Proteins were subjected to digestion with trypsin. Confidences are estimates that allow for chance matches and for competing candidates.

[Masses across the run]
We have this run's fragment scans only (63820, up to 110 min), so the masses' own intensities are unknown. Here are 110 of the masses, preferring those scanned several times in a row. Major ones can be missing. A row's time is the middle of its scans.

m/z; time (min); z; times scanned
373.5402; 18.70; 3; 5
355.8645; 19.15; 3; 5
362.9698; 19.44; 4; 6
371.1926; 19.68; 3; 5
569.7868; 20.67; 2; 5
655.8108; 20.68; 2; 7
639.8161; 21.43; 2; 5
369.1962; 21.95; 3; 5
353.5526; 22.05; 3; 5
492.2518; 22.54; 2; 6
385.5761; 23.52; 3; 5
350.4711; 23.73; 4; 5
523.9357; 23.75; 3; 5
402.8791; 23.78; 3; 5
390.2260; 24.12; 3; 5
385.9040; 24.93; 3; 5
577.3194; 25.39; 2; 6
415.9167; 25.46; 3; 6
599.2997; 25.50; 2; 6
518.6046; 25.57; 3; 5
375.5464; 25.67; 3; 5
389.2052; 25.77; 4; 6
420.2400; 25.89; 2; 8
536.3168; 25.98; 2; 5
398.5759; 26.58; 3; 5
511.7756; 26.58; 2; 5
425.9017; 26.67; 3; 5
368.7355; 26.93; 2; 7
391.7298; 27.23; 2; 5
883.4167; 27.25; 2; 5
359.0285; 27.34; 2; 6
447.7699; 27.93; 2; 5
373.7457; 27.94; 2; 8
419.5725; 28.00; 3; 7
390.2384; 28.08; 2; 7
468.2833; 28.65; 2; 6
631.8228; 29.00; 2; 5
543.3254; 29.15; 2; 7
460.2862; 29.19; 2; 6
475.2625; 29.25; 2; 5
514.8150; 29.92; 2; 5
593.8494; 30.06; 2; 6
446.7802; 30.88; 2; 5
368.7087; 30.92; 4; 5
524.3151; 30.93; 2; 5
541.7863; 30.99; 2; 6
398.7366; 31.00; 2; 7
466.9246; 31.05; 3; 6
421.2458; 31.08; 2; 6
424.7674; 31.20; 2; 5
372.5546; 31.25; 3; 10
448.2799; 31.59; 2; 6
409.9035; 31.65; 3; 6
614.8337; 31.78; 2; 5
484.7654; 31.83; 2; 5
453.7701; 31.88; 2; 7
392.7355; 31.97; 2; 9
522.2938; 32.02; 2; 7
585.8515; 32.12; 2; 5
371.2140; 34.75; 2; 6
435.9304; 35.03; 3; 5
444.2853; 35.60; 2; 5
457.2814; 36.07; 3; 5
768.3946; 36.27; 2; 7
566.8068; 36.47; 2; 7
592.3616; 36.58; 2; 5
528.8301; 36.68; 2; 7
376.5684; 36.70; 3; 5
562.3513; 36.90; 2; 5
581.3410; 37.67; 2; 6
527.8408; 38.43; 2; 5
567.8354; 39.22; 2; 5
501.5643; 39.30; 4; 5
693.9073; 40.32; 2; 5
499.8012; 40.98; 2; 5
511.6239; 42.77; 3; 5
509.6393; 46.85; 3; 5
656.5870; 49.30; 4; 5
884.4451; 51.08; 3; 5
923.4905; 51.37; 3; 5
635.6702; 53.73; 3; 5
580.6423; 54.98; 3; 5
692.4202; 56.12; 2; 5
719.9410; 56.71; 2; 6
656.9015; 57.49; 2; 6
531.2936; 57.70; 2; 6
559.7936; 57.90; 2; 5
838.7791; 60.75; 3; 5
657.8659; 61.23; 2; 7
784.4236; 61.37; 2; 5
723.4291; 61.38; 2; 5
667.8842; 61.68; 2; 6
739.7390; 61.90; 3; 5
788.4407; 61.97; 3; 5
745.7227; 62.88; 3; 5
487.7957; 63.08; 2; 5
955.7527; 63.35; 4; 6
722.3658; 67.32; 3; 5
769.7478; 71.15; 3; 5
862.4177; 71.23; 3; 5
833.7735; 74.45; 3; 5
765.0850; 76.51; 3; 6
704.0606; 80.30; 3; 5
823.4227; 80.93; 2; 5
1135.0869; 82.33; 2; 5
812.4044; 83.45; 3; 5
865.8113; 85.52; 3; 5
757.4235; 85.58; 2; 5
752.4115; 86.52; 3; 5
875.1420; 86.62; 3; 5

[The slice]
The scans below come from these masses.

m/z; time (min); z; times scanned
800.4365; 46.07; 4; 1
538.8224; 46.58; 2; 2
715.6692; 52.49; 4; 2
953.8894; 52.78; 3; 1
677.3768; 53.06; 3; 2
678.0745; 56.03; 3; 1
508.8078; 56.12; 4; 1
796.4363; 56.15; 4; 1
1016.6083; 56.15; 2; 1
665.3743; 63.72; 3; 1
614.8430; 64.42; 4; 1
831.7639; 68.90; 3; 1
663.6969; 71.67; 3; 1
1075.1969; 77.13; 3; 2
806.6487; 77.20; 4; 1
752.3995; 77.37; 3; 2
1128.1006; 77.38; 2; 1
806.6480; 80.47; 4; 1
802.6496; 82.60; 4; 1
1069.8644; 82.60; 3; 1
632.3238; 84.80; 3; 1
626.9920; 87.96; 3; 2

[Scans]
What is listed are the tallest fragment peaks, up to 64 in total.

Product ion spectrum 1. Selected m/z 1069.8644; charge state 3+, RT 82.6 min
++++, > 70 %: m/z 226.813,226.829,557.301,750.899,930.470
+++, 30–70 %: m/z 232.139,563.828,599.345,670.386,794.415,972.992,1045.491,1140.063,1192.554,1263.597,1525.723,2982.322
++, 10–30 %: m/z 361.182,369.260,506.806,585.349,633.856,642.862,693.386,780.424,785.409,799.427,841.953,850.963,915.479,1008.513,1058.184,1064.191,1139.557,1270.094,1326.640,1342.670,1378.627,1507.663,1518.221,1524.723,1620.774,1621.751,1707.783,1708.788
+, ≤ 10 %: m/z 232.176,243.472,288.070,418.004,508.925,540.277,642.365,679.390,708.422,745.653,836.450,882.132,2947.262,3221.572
Labelled peaks:
| m/z | ion |
|---|---|
| 232.139 | y2 |
| 361.182 | y3 |
| 557.301 | y5 |
| 670.386 | y6 |
| 799.427 | y7 |
| 930.470 | y8 |
| 1045.491 | y9 |
| 1192.554 | y10 |
| 1263.597 | y11 |
| 1378.627 | y12 |
| 1507.663 | y13 |
| 1707.783 | y15 |
| 369.260 | b1 2+ |
| 506.806 | b4 2+ |
| 563.828 | b5 2+ |
| 599.345 | b6 2+ |
| 642.862 | b7 2+ |
| 693.386 | b8 2+ |
| 750.899 | b9 2+ |
| 794.415 | b10 2+ |
| 850.963 | b11 2+ |
| 915.479 | b12 2+ |
| 972.992 | b13 2+ |
| 1008.513 | b14 2+ |
| 1139.557 | b16 2+ |
| 540.277 | y5-NH3 |
| 633.856 | b7-H2O 2+ |
| 785.409 | b10-H2O 2+ |
| 841.953 | b11-H2O 2+ |
| 1064.191 | prec-NH3 3+ |
| 1140.063 | b16 2+ M+1 |
| 1708.788 | y15 M+1 |
Interpretation: (tmtpro)-K(tmtpro)GSMNASTDSLEDAFDMELPVEGR (prob. 99%)

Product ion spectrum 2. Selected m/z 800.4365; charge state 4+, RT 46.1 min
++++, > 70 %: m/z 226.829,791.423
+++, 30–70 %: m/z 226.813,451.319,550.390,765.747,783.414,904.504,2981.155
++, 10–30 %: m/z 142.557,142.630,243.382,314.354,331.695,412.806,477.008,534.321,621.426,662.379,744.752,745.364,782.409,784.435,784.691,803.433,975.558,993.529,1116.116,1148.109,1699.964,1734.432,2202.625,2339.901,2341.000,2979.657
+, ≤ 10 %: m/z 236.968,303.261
Labelled peaks:
| m/z | ion |
|---|---|
| 451.319 | y1 |
| 550.390 | y2 |
| 621.426 | y3 |
| 1148.109 | y15 2+ |
| 765.747 | y15 3+ |
| 803.433 | y16 3+ |
| 534.321 | b2 |
| 662.379 | b3 |
| 791.423 | b4 |
| 904.504 | b5 |
| 1116.116 | y15-CH4SO 2+ |
| 784.435 | prec-CH4SO 4+ |
| 784.691 | prec-CH4SO 4+ M+1 |
Interpretation: (tmtpro)-TQQEIPNAETM(ox)K(tmtpro)QTESHAVK(tmtpro) (prob. 90%)

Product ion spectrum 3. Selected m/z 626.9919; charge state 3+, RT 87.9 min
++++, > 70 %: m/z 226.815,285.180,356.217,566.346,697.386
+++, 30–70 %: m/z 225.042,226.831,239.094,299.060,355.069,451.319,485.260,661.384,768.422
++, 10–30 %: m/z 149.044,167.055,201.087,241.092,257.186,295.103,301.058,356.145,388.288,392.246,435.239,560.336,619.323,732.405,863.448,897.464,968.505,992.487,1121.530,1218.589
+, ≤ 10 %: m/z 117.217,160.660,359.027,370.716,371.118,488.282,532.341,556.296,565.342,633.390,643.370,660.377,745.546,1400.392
Labelled peaks:
| m/z | ion |
|---|---|
| 488.282 | y4 |
| 619.323 | y5 |
| 732.405 | y6 |
| 863.448 | y7 |
| 992.487 | y8 |
| 1121.530 | y9 |
| 1218.589 | y10 |
| 392.246 | b1 |
| 560.336 | b3 |
| 661.384 | b4 |
| 643.370 | b4-H2O |
| 532.341 | a3 |
| 633.390 | a4 |
Interpretation: (tmtpro)-SPATPEEMLMEIAR (prob. 99%)

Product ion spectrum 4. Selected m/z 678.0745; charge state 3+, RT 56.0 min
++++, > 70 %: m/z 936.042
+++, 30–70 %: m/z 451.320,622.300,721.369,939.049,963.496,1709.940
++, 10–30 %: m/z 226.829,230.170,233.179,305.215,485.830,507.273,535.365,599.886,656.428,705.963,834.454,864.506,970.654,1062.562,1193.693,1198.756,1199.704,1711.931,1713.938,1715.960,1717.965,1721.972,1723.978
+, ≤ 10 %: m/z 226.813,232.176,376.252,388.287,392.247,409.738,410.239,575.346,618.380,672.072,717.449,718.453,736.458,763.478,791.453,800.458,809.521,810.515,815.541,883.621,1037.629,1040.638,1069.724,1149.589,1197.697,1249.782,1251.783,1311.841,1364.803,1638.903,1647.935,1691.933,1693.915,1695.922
Labelled peaks:
| m/z | ion |
|---|---|
| 451.320 | y1 |
| 883.621 | y2 |
| 970.654 | y3 |
| 485.830 | y3 2+ |
| 1069.724 | y4 |
| 535.365 | y4 2+ |
| 1198.756 | y5 |
| 599.886 | y5 2+ |
| 1311.841 | y6 |
| 656.428 | y6 2+ |
| 705.963 | y7 2+ |
| 763.478 | y8 2+ |
| 392.247 | b1 |
| 507.273 | b2 |
| 622.300 | b3 |
| 721.369 | b4 |
| 834.454 | b5 |
| 963.496 | b6 |
| 1062.562 | b7 |
| 1149.589 | b8 |
| 791.453 | b9 2+ |
| 672.072 | prec-H2O 3+ |
| 305.215 | cleaved tag |
Interpretation: (tmtpro)-SDDVIEVSK(tmtpro)K(tmtpro) (prob. 99%)

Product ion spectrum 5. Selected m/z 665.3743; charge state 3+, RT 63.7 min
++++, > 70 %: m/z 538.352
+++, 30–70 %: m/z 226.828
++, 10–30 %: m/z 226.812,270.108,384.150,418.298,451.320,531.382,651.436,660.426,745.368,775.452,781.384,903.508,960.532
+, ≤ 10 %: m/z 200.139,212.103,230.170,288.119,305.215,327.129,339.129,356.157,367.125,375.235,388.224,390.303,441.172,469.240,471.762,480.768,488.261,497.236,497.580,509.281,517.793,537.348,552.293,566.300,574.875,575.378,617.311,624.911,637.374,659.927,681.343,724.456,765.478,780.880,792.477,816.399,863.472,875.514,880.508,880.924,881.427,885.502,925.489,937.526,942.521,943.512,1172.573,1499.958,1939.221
Labelled peaks:
| m/z | ion |
|---|---|
| 451.320 | y1 |
| 538.352 | y2 |
| 651.436 | y3 |
| 765.478 | y4 |
| 880.508 | y5 |
| 937.526 | y6 |
| 517.793 | y7 2+ |
| 418.298 | b1 |
| 531.382 | b2 |
| 660.426 | b3 |
| 775.452 | b4 |
| 903.508 | b5 |
| 960.532 | b6 |
| 863.472 | y5-NH3 |
| 509.281 | y7-NH3 2+ |
| 885.502 | b5-H2O |
| 942.521 | b6-H2O |
| 943.512 | b6-NH3 |
| 390.303 | a1 |
| 875.514 | a5 |
| 212.103 | internal GPG |
| 270.108 | internal PGD |
| 327.129 | internal GPGD |
| 384.150 | internal PGDN |
| 497.236 | internal PGDNI |
| 305.215 | cleaved tag |
Interpretation: (tmtpro)-LLEDQGPGDNISK(tmtpro) (prob. 99%)

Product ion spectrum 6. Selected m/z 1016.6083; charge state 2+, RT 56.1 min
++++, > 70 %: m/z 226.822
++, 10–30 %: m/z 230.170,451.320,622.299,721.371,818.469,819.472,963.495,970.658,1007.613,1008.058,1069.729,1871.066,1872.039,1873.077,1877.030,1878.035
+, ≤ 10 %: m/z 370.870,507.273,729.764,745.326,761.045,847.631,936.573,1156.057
The same neutral mass as scan 4, at another charge and at about the same time. The peaks in common include that scan's b2, b3, b4, b6, y1, y3 and y4.
Labelled peaks:
| m/z | ion |
|---|---|
| 451.320 | y1 |
| 970.658 | y3 |
| 1069.729 | y4 |
| 507.273 | b2 |
| 622.299 | b3 |
| 721.371 | b4 |
| 963.495 | b6 |
| 1007.613 | prec-H2O 2+ |
Interpretation: (tmtpro)-SDDVIEVSK(tmtpro)K(tmtpro) (prob. 99%)

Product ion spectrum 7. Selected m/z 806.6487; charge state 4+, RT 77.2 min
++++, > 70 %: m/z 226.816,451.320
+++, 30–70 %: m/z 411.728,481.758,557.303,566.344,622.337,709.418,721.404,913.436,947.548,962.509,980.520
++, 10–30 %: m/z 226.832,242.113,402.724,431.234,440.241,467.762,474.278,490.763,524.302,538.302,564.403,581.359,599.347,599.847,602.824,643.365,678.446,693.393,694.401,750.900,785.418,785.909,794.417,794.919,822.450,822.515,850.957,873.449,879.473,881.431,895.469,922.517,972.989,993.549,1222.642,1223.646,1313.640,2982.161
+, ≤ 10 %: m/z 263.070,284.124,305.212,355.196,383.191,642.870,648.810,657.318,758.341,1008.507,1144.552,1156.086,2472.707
Against scan 1, this peptide measures about 15.99 Da heavier. Recurring here: scan 1's b6 2+, b8 2+, b9 2+, b10 2+, b11 2+, b13 2+, b14 2+ and y5.
Labelled peaks:
| m/z | ion |
|---|---|
| 557.303 | y5 |
| 599.347 | b6 2+ |
| 693.393 | b8 2+ |
| 750.900 | b9 2+ |
| 794.417 | b10 2+ |
| 850.957 | b11 2+ |
| 972.989 | b13 2+ |
| 1008.507 | b14 2+ |
| 785.418 | b10-H2O 2+ |
| 785.909 | b10-NH3 2+ |
| 305.212 | cleaved tag |
| 599.847 | b6 2+ M+1 |
| 794.919 | b10 2+ M+1 |
Interpretation: (tmtpro)-K(tmtpro)GSMNASTDSLEDAFDM(ox)ELPVEGR (prob. 90%)

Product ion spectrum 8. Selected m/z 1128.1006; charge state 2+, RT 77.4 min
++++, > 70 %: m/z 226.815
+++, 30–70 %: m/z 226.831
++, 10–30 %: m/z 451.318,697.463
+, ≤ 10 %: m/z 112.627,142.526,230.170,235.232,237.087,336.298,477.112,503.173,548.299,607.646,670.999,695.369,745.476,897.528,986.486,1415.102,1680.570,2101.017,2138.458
Labelled peaks:
| m/z | ion |
|---|---|
| 451.318 | y1 |
| 697.463 | y3 |
| 897.528 | y5 |
| 548.299 | b2 |
| 695.369 | b3 |
| 986.486 | b5 |
Interpretation: (tmtpro)-QDFQYSEGVAEFVK(tmtpro) (prob. 90%)

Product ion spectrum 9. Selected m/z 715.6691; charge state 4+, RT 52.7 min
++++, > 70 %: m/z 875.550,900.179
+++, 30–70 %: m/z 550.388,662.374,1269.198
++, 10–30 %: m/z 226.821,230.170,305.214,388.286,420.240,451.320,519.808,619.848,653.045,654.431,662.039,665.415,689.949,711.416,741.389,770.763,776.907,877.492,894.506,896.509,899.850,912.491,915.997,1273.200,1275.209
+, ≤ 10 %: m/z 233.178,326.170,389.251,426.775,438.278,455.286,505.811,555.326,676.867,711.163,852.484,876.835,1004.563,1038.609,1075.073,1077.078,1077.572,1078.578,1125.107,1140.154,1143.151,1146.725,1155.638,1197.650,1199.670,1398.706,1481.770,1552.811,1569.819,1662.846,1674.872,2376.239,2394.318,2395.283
Labelled peaks:
| m/z | ion |
|---|---|
| 451.320 | y1 |
| 550.388 | y2 |
| 665.415 | y3 |
| 875.550 | y5 |
| 438.278 | y5 2+ |
| 654.431 | y6 2+ |
| 689.949 | y7 2+ |
| 1004.563 | y13 2+ |
| 420.240 | b1 |
| 426.775 | b2 2+ |
| 455.286 | b3 2+ |
| 1038.609 | b4 |
| 519.808 | b4 2+ |
| 555.326 | b5 2+ |
| 619.848 | b6 2+ |
| 676.867 | b7 2+ |
| 1481.770 | b8 |
| 741.389 | b8 2+ |
| 1552.811 | b9 |
| 776.907 | b9 2+ |
| 662.374 | b10 3+ |
| 1155.638 | b13 2+ |
| 770.763 | b13 3+ |
| 711.163 | prec-H2O 4+ |
| 711.416 | prec-NH3 4+ |
| 326.170 | internal PID |
| 305.214 | cleaved tag |
Interpretation: (tmtpro)-DK(tmtpro)GEAENEAK(tmtpro)PIDVK(tmtpro) (prob. 99%)

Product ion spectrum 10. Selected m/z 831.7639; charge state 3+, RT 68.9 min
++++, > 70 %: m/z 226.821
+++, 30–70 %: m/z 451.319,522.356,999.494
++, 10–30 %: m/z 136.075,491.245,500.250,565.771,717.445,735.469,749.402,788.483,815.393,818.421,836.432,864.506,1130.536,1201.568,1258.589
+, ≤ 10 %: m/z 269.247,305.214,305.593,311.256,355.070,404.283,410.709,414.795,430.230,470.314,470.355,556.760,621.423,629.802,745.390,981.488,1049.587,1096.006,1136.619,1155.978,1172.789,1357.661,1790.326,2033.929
Labelled peaks:
| m/z | ion |
|---|---|
| 451.319 | y1 |
| 522.356 | y2 |
| 621.423 | y3 |
| 735.469 | y4 |
| 864.506 | y5 |
| 1049.587 | y7 |
| 1136.619 | y8 |
| 749.402 | b4 |
| 836.432 | b5 |
| 999.494 | b6 |
| 1130.536 | b7 |
| 1201.568 | b8 |
| 1258.589 | b9 |
| 1357.661 | b10 |
| 818.421 | b5-H2O |
| 981.488 | b6-H2O |
| 136.075 | immonium Y |
| 305.214 | cleaved tag |
Interpretation: (tmtpro)-LTDDSYMAGVSNAENVAK(tmtpro) (prob. 99%)

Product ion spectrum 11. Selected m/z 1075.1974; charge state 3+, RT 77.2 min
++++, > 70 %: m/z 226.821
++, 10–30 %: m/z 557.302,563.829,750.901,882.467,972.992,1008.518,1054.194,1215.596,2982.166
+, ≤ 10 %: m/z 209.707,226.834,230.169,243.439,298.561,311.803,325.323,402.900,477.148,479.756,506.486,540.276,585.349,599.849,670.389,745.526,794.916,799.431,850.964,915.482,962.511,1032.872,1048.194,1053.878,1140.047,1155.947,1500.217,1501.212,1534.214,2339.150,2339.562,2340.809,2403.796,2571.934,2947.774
The same neutral mass as scan 7, at another charge and at about the same time. The peaks in common include that scan's b9 2+, b11 2+, b13 2+, b14 2+ and y5.
Labelled peaks:
| m/z | ion |
|---|---|
| 557.302 | y5 |
| 670.389 | y6 |
| 799.431 | y7 |
| 563.829 | b5 2+ |
| 750.901 | b9 2+ |
| 850.964 | b11 2+ |
| 915.482 | b12 2+ |
| 972.992 | b13 2+ |
| 1008.518 | b14 2+ |
| 540.276 | y5-NH3 |
| 882.467 | y8-CH4SO |
| 1215.596 | y11-CH4SO |
Interpretation: (tmtpro)-K(tmtpro)GSMNASTDSLEDAFDM(ox)ELPVEGR (prob. 90%)

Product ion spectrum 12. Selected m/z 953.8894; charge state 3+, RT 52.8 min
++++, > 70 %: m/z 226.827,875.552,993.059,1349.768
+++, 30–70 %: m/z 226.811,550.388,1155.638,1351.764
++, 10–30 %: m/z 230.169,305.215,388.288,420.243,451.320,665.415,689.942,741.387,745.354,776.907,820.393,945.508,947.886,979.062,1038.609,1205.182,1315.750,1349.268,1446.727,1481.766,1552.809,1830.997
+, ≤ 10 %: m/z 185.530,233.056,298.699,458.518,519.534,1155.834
The same neutral mass as scan 9, at another charge and at about the same time. Shared peaks include that scan's b9, b9 2+, b13 2+, y1, y2, y3, y5 and y7 2+.
Labelled peaks:
| m/z | ion |
|---|---|
| 451.320 | y1 |
| 550.388 | y2 |
| 665.415 | y3 |
| 875.552 | y5 |
| 689.942 | y7 2+ |
| 420.243 | b1 |
| 1038.609 | b4 |
| 1481.766 | b8 |
| 741.387 | b8 2+ |
| 1552.809 | b9 |
| 776.907 | b9 2+ |
| 993.059 | b10 2+ |
| 1155.638 | b13 2+ |
| 1205.182 | b14 2+ |
| 947.886 | prec-H2O 3+ |
| 305.215 | cleaved tag |
Interpretation: (tmtpro)-DK(tmtpro)GEAENEAK(tmtpro)PIDVK(tmtpro) (prob. 99%)

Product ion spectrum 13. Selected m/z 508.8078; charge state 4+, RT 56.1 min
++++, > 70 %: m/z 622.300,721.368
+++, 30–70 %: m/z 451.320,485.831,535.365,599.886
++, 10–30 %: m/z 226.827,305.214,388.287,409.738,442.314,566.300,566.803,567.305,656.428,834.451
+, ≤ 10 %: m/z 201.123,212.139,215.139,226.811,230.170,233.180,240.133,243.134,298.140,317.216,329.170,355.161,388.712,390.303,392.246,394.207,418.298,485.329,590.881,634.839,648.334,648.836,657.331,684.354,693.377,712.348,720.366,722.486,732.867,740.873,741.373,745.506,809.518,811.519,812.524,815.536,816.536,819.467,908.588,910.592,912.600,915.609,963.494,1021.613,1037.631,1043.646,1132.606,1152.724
Same neutral mass as scan 6, at another charge and at about the same time. Shared peaks include scan 6's b3, b4, b6 and y1.
Labelled peaks:
| m/z | ion |
|---|---|
| 451.320 | y1 |
| 442.314 | y2 2+ |
| 485.831 | y3 2+ |
| 535.365 | y4 2+ |
| 599.886 | y5 2+ |
| 656.428 | y6 2+ |
| 392.246 | b1 |
| 622.300 | b3 |
| 721.368 | b4 |
| 834.451 | b5 |
| 963.494 | b6 |
| 590.881 | y5-H2O 2+ |
| 693.377 | a4 |
| 215.139 | internal IE-CO |
| 243.134 | internal IE |
| 305.214 | cleaved tag |
Interpretation: (tmtpro)-SDDVIEVSK(tmtpro)K(tmtpro) (prob. 99%)

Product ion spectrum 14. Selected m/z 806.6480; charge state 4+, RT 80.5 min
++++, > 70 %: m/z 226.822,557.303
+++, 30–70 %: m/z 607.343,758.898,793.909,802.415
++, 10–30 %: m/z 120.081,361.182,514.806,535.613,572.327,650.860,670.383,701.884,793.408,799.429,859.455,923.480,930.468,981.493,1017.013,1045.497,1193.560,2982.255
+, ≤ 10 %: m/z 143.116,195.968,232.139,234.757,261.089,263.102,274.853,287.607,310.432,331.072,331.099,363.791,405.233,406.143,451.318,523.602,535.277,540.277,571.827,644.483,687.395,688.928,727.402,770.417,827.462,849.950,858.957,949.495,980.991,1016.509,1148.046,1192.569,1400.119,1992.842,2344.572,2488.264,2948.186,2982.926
The same neutral mass as scan 11, at another charge, but 3 min later. A modification may sit on another residue here, which would move the fragments between the two sites. Shared peaks include scan 11's y5, y6 and y7.
Labelled peaks:
| m/z | ion |
|---|---|
| 232.139 | y2 |
| 361.182 | y3 |
| 557.303 | y5 |
| 670.383 | y6 |
| 799.429 | y7 |
| 930.468 | y8 |
| 1045.497 | y9 |
| 1192.569 | y10 |
| 514.806 | b4 2+ |
| 571.827 | b5 2+ |
| 607.343 | b6 2+ |
| 650.860 | b7 2+ |
| 758.898 | b9 2+ |
| 802.415 | b10 2+ |
| 858.957 | b11 2+ |
| 923.480 | b12 2+ |
| 980.991 | b13 2+ |
| 1016.509 | b14 2+ |
| 540.277 | y5-NH3 |
| 793.408 | b10-H2O 2+ |
| 793.909 | b10-NH3 2+ |
| 849.950 | b11-H2O 2+ |
| 261.089 | internal ME |
| 263.102 | internal FD |
| 120.081 | immonium F |
| 981.493 | b13 2+ M+1 |
| 1017.013 | b14 2+ M+1 |
Interpretation: (tmtpro)-K(tmtpro)GSM(ox)NASTDSLEDAFDMELPVEGR (prob. 99%)

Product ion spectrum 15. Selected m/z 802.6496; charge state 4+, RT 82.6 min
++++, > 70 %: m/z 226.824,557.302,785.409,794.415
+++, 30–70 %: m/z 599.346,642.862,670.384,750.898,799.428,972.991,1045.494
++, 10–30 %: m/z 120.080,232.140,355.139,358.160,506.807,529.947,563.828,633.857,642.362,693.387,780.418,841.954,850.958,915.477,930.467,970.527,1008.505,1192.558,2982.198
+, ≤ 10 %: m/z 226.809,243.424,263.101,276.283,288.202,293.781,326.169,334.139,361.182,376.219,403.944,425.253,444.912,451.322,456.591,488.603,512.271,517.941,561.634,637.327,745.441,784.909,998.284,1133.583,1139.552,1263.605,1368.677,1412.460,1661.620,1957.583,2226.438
Same neutral mass as scan 1, at another charge and at about the same time. Recurring here: that scan's y3, y5, y6, y7, y8, y9, y10 and y11.
Labelled peaks:
| m/z | ion |
|---|---|
| 232.140 | y2 |
| 361.182 | y3 |
| 557.302 | y5 |
| 670.384 | y6 |
| 799.428 | y7 |
| 930.467 | y8 |
| 1045.494 | y9 |
| 1192.558 | y10 |
| 1263.605 | y11 |
| 506.807 | b4 2+ |
| 563.828 | b5 2+ |
| 599.346 | b6 2+ |
| 642.862 | b7 2+ |
| 693.387 | b8 2+ |
| 750.898 | b9 2+ |
| 794.415 | b10 2+ |
| 850.958 | b11 2+ |
| 915.477 | b12 2+ |
| 972.991 | b13 2+ |
| 1008.505 | b14 2+ |
| 1139.552 | b16 2+ |
| 633.857 | b7-H2O 2+ |
| 785.409 | b10-H2O 2+ |
| 841.954 | b11-H2O 2+ |
| 263.101 | internal FD |
| 326.169 | internal PVE |
| 334.139 | internal DAF |
| 358.160 | internal LED |
| 120.080 | immonium F |
Interpretation: (tmtpro)-K(tmtpro)GSMNASTDSLEDAFDMELPVEGR (prob. 99%)

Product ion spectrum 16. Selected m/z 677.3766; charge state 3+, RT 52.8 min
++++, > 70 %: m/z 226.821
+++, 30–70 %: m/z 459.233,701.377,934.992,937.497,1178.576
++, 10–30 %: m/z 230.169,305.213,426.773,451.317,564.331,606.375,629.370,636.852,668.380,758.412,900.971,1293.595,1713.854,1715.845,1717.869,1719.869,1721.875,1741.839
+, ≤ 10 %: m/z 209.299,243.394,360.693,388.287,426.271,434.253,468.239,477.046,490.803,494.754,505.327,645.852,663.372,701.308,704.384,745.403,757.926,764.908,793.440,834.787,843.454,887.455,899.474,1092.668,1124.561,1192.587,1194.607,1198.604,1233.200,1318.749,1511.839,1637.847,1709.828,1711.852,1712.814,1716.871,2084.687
Labelled peaks:
| m/z | ion |
|---|---|
| 629.370 | y6 |
| 758.412 | y7 |
| 887.455 | y8 |
| 1178.576 | y10 |
| 1293.595 | y11 |
| 426.773 | b2 2+ |
| 490.803 | b3 2+ |
| 636.852 | b5 2+ |
| 701.377 | b6 2+ |
| 793.440 | b8 2+ |
| 305.213 | cleaved tag |
Interpretation: (tmtpro)-K(tmtpro)N(deam)QYEEIAQAAR (prob. 99%)

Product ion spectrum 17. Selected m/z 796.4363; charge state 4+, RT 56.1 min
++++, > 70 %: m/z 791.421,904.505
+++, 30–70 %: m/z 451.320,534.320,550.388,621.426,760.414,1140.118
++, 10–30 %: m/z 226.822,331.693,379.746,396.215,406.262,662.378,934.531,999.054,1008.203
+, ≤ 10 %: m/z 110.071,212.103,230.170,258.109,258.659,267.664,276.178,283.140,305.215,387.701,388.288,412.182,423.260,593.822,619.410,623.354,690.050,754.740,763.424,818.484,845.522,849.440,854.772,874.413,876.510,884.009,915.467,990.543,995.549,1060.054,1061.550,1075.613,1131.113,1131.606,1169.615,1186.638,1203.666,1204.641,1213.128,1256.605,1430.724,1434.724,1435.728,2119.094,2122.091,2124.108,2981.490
Compared with scan 2, the neutral mass is about 16.00 Da lighter. Recurring here: scan 2's b2, b3, b4, b5, y1, y2 and y3. Shifted by that mass, divided by the ion's charge: scan 2's y15 2+ to 1140.118, y15 3+ to 760.414.
Labelled peaks:
| m/z | ion |
|---|---|
| 451.320 | y1 |
| 550.388 | y2 |
| 621.426 | y3 |
| 379.746 | y4 2+ |
| 845.522 | y5 |
| 423.260 | y5 2+ |
| 1075.613 | y7 |
| 1203.666 | y8 |
| 818.484 | y9 2+ |
| 884.009 | y10 2+ |
| 934.531 | y11 2+ |
| 623.354 | y11 3+ |
| 999.054 | y12 2+ |
| 690.050 | y13 3+ |
| 1140.118 | y15 2+ |
| 760.414 | y15 3+ |
| 406.262 | b1 |
| 534.320 | b2 |
| 662.378 | b3 |
| 791.421 | b4 |
| 904.505 | b5 |
| 1186.638 | b8 |
| 990.543 | b12 2+ |
| 1169.615 | b15 2+ |
| 1213.128 | b16 2+ |
| 854.772 | b17 3+ |
| 593.822 | y8-NH3 2+ |
| 1131.113 | y15-H2O 2+ |
| 1131.606 | y15-NH3 2+ |
| 763.424 | a4 |
| 876.510 | a5 |
| 212.103 | internal PN |
| 258.109 | internal QE |
| 283.140 | internal PNA |
| 412.182 | internal PNAE |
| 110.071 | immonium H |
| 305.215 | cleaved tag |
Interpretation: (tmtpro)-TQQEIPNAETMK(tmtpro)QTESHAVK(tmtpro) (prob. 99%)

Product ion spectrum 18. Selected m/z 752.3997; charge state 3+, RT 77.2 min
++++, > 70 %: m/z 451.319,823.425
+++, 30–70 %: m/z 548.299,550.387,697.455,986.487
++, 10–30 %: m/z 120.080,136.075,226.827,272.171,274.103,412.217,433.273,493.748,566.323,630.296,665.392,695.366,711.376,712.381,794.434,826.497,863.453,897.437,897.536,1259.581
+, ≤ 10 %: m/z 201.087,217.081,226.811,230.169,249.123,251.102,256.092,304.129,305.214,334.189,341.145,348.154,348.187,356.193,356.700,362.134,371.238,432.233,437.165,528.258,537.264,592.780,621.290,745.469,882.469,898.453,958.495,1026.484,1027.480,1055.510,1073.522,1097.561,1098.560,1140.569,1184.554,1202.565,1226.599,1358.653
The same neutral mass as scan 8, at another charge and at about the same time. Shared peaks include that scan's b2, b3, b5, y1, y3 and y5.
Labelled peaks:
| m/z | ion |
|---|---|
| 451.319 | y1 |
| 550.387 | y2 |
| 697.455 | y3 |
| 826.497 | y4 |
| 897.536 | y5 |
| 433.273 | b1 |
| 548.299 | b2 |
| 695.366 | b3 |
| 823.425 | b4 |
| 986.487 | b5 |
| 1073.522 | b6 |
| 1202.565 | b7 |
| 1259.581 | b8 |
| 1358.653 | b9 |
| 1055.510 | b6-H2O |
| 1184.554 | b7-H2O |
| 958.495 | a5 |
| 201.087 | internal AE |
| 217.081 | internal SE |
| 251.102 | internal YS |
| 256.092 | internal SEG-H2O |
| 274.103 | internal SEG |
| 348.154 | internal AEF |
| 437.165 | internal YSEG |
| 120.080 | immonium F |
| 136.075 | immonium Y |
| 305.214 | cleaved tag |
Interpretation: (tmtpro)-QDFQYSEGVAEFVK(tmtpro) (prob. 99%)

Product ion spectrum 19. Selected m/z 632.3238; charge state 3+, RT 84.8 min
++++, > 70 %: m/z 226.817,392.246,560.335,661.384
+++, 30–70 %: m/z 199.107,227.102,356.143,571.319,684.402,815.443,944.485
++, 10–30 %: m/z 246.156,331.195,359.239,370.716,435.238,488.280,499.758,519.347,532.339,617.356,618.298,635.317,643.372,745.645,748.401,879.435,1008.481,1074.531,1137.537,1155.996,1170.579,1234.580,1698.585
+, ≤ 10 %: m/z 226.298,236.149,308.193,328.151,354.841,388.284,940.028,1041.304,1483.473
Relative to scan 3, this peptide measures about 16.00 Da heavier. Shared peaks include that scan's b1, b3, b4 and y4. Shifted by that mass: scan 3's y5 to 635.317, y6 to 748.401, y7 to 879.435, y8 to 1008.481, y9 to 1137.537.
Labelled peaks:
| m/z | ion |
|---|---|
| 246.156 | y2 |
| 359.239 | y3 |
| 488.280 | y4 |
| 635.317 | y5 |
| 748.401 | y6 |
| 879.435 | y7 |
| 1008.481 | y8 |
| 1137.537 | y9 |
| 1234.580 | y10 |
| 392.246 | b1 |
| 560.335 | b3 |
| 661.384 | b4 |
| 571.319 | y5-CH4SO |
| 618.298 | y5-NH3 |
| 684.402 | y6-CH4SO |
| 815.443 | y7-CH4SO |
| 944.485 | y8-CH4SO |
| 1170.579 | y10-CH4SO |
| 643.372 | b4-H2O |
| 532.339 | a3 |
| 199.107 | internal TP |
| 227.102 | internal PE |
| 328.151 | internal TPE |
| 356.143 | internal PEE |
Interpretation: (tmtpro)-SPATPEEMLM(ox)EIAR (prob. 99%)

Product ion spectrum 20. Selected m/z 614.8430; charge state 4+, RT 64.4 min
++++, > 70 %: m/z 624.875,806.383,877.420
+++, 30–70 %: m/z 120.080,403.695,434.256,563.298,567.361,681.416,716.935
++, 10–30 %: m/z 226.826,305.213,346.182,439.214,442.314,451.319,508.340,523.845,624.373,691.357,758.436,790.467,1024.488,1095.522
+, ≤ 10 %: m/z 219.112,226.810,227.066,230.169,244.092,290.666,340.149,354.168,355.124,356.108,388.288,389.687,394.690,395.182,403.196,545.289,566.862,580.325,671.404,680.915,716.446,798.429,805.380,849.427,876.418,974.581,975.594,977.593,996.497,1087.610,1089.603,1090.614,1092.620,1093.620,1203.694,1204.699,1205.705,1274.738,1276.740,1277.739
Labelled peaks:
| m/z | ion |
|---|---|
| 451.319 | y1 |
| 442.314 | y2 2+ |
| 523.845 | y3 2+ |
| 567.361 | y4 2+ |
| 624.875 | y5 2+ |
| 681.416 | y6 2+ |
| 716.935 | y7 2+ |
| 790.467 | y8 2+ |
| 434.256 | b1 |
| 563.298 | b2 |
| 691.357 | b3 |
| 806.383 | b4 |
| 877.420 | b5 |
| 1024.488 | b6 |
| 1095.522 | b7 |
| 545.289 | b2-H2O |
| 849.427 | a5 |
| 996.497 | a6 |
| 219.112 | internal AF |
| 244.092 | internal QD |
| 798.429 | internal DSYK(tmtpro) |
| 120.080 | immonium F |
| 305.213 | cleaved tag |
Interpretation: (tmtpro)-EEQDAFAIDSYK(tmtpro)K(tmtpro) (prob. 99%)

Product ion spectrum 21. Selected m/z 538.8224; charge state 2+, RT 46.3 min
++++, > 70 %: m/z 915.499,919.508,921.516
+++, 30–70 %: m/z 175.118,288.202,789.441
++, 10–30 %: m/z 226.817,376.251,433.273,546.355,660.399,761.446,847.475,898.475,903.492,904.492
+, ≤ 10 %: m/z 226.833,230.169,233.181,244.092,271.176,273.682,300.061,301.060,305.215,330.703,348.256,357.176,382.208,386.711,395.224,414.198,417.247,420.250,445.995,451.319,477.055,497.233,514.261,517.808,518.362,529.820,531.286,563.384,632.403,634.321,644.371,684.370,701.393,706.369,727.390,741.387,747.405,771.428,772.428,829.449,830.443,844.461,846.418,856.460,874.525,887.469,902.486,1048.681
Labelled peaks:
| m/z | ion |
|---|---|
| 175.118 | y1 |
| 288.202 | y2 |
| 417.247 | y3 |
| 531.286 | y4 |
| 644.371 | y5 |
| 701.393 | y6 |
| 376.251 | b1 |
| 433.273 | b2 |
| 546.355 | b3 |
| 660.399 | b4 |
| 789.441 | b5 |
| 271.176 | y2-NH3 |
| 514.261 | y4-NH3 |
| 684.370 | y6-NH3 |
| 771.428 | b5-H2O |
| 348.256 | a1 |
| 518.362 | a3 |
| 632.403 | a4 |
| 761.446 | a5 |
| 529.820 | prec-H2O 2+ |
| 357.176 | internal LNE |
| 414.198 | internal GLNE |
| 305.215 | cleaved tag |
Interpretation: (tmtpro)-AGLNEIR (prob. 99%)

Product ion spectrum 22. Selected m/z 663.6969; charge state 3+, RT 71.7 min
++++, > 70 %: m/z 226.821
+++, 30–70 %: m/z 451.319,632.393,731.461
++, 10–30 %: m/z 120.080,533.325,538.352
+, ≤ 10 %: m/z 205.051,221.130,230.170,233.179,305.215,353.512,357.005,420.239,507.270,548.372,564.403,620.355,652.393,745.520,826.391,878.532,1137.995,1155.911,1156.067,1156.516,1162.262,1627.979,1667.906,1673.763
Labelled peaks:
| m/z | ion |
|---|---|
| 451.319 | y1 |
| 538.352 | y2 |
| 652.393 | y3 |
| 420.239 | b1 |
| 533.325 | b2 |
| 632.393 | b3 |
| 731.461 | b4 |
| 878.532 | b5 |
| 120.080 | immonium F |
| 305.215 | cleaved tag |
Interpretation: (tmtpro)-DLVVFTDENNSK(tmtpro) (prob. 99%)

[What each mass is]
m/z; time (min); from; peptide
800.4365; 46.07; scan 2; (tmtpro)-TQQEIPNAETM(ox)K(tmtpro)QTESHAVK(tmtpro)
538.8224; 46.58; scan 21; (tmtpro)-AGLNEIR
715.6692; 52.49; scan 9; (tmtpro)-DK(tmtpro)GEAENEAK(tmtpro)PIDVK(tmtpro)
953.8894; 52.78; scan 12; (tmtpro)-DK(tmtpro)GEAENEAK(tmtpro)PIDVK(tmtpro)
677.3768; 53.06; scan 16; (tmtpro)-K(tmtpro)N(deam)QYEEIAQAAR
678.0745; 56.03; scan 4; (tmtpro)-SDDVIEVSK(tmtpro)K(tmtpro)
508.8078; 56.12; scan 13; (tmtpro)-SDDVIEVSK(tmtpro)K(tmtpro)
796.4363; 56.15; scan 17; (tmtpro)-TQQEIPNAETMK(tmtpro)QTESHAVK(tmtpro)
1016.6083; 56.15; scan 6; (tmtpro)-SDDVIEVSK(tmtpro)K(tmtpro)
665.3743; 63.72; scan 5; (tmtpro)-LLEDQGPGDNISK(tmtpro)
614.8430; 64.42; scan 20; (tmtpro)-EEQDAFAIDSYK(tmtpro)K(tmtpro)
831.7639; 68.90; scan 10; (tmtpro)-LTDDSYMAGVSNAENVAK(tmtpro)
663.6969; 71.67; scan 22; (tmtpro)-DLVVFTDENNSK(tmtpro)
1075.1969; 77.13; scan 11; (tmtpro)-K(tmtpro)GSMNASTDSLEDAFDM(ox)ELPVEGR
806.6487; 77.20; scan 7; (tmtpro)-K(tmtpro)GSMNASTDSLEDAFDM(ox)ELPVEGR
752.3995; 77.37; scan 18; (tmtpro)-QDFQYSEGVAEFVK(tmtpro)
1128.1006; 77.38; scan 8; (tmtpro)-QDFQYSEGVAEFVK(tmtpro)
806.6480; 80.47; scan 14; (tmtpro)-K(tmtpro)GSM(ox)NASTDSLEDAFDMELPVEGR
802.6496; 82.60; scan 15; (tmtpro)-K(tmtpro)GSMNASTDSLEDAFDMELPVEGR
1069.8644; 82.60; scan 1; (tmtpro)-K(tmtpro)GSMNASTDSLEDAFDMELPVEGR
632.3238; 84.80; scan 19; (tmtpro)-SPATPEEMLM(ox)EIAR
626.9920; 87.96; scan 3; (tmtpro)-SPATPEEMLMEIAR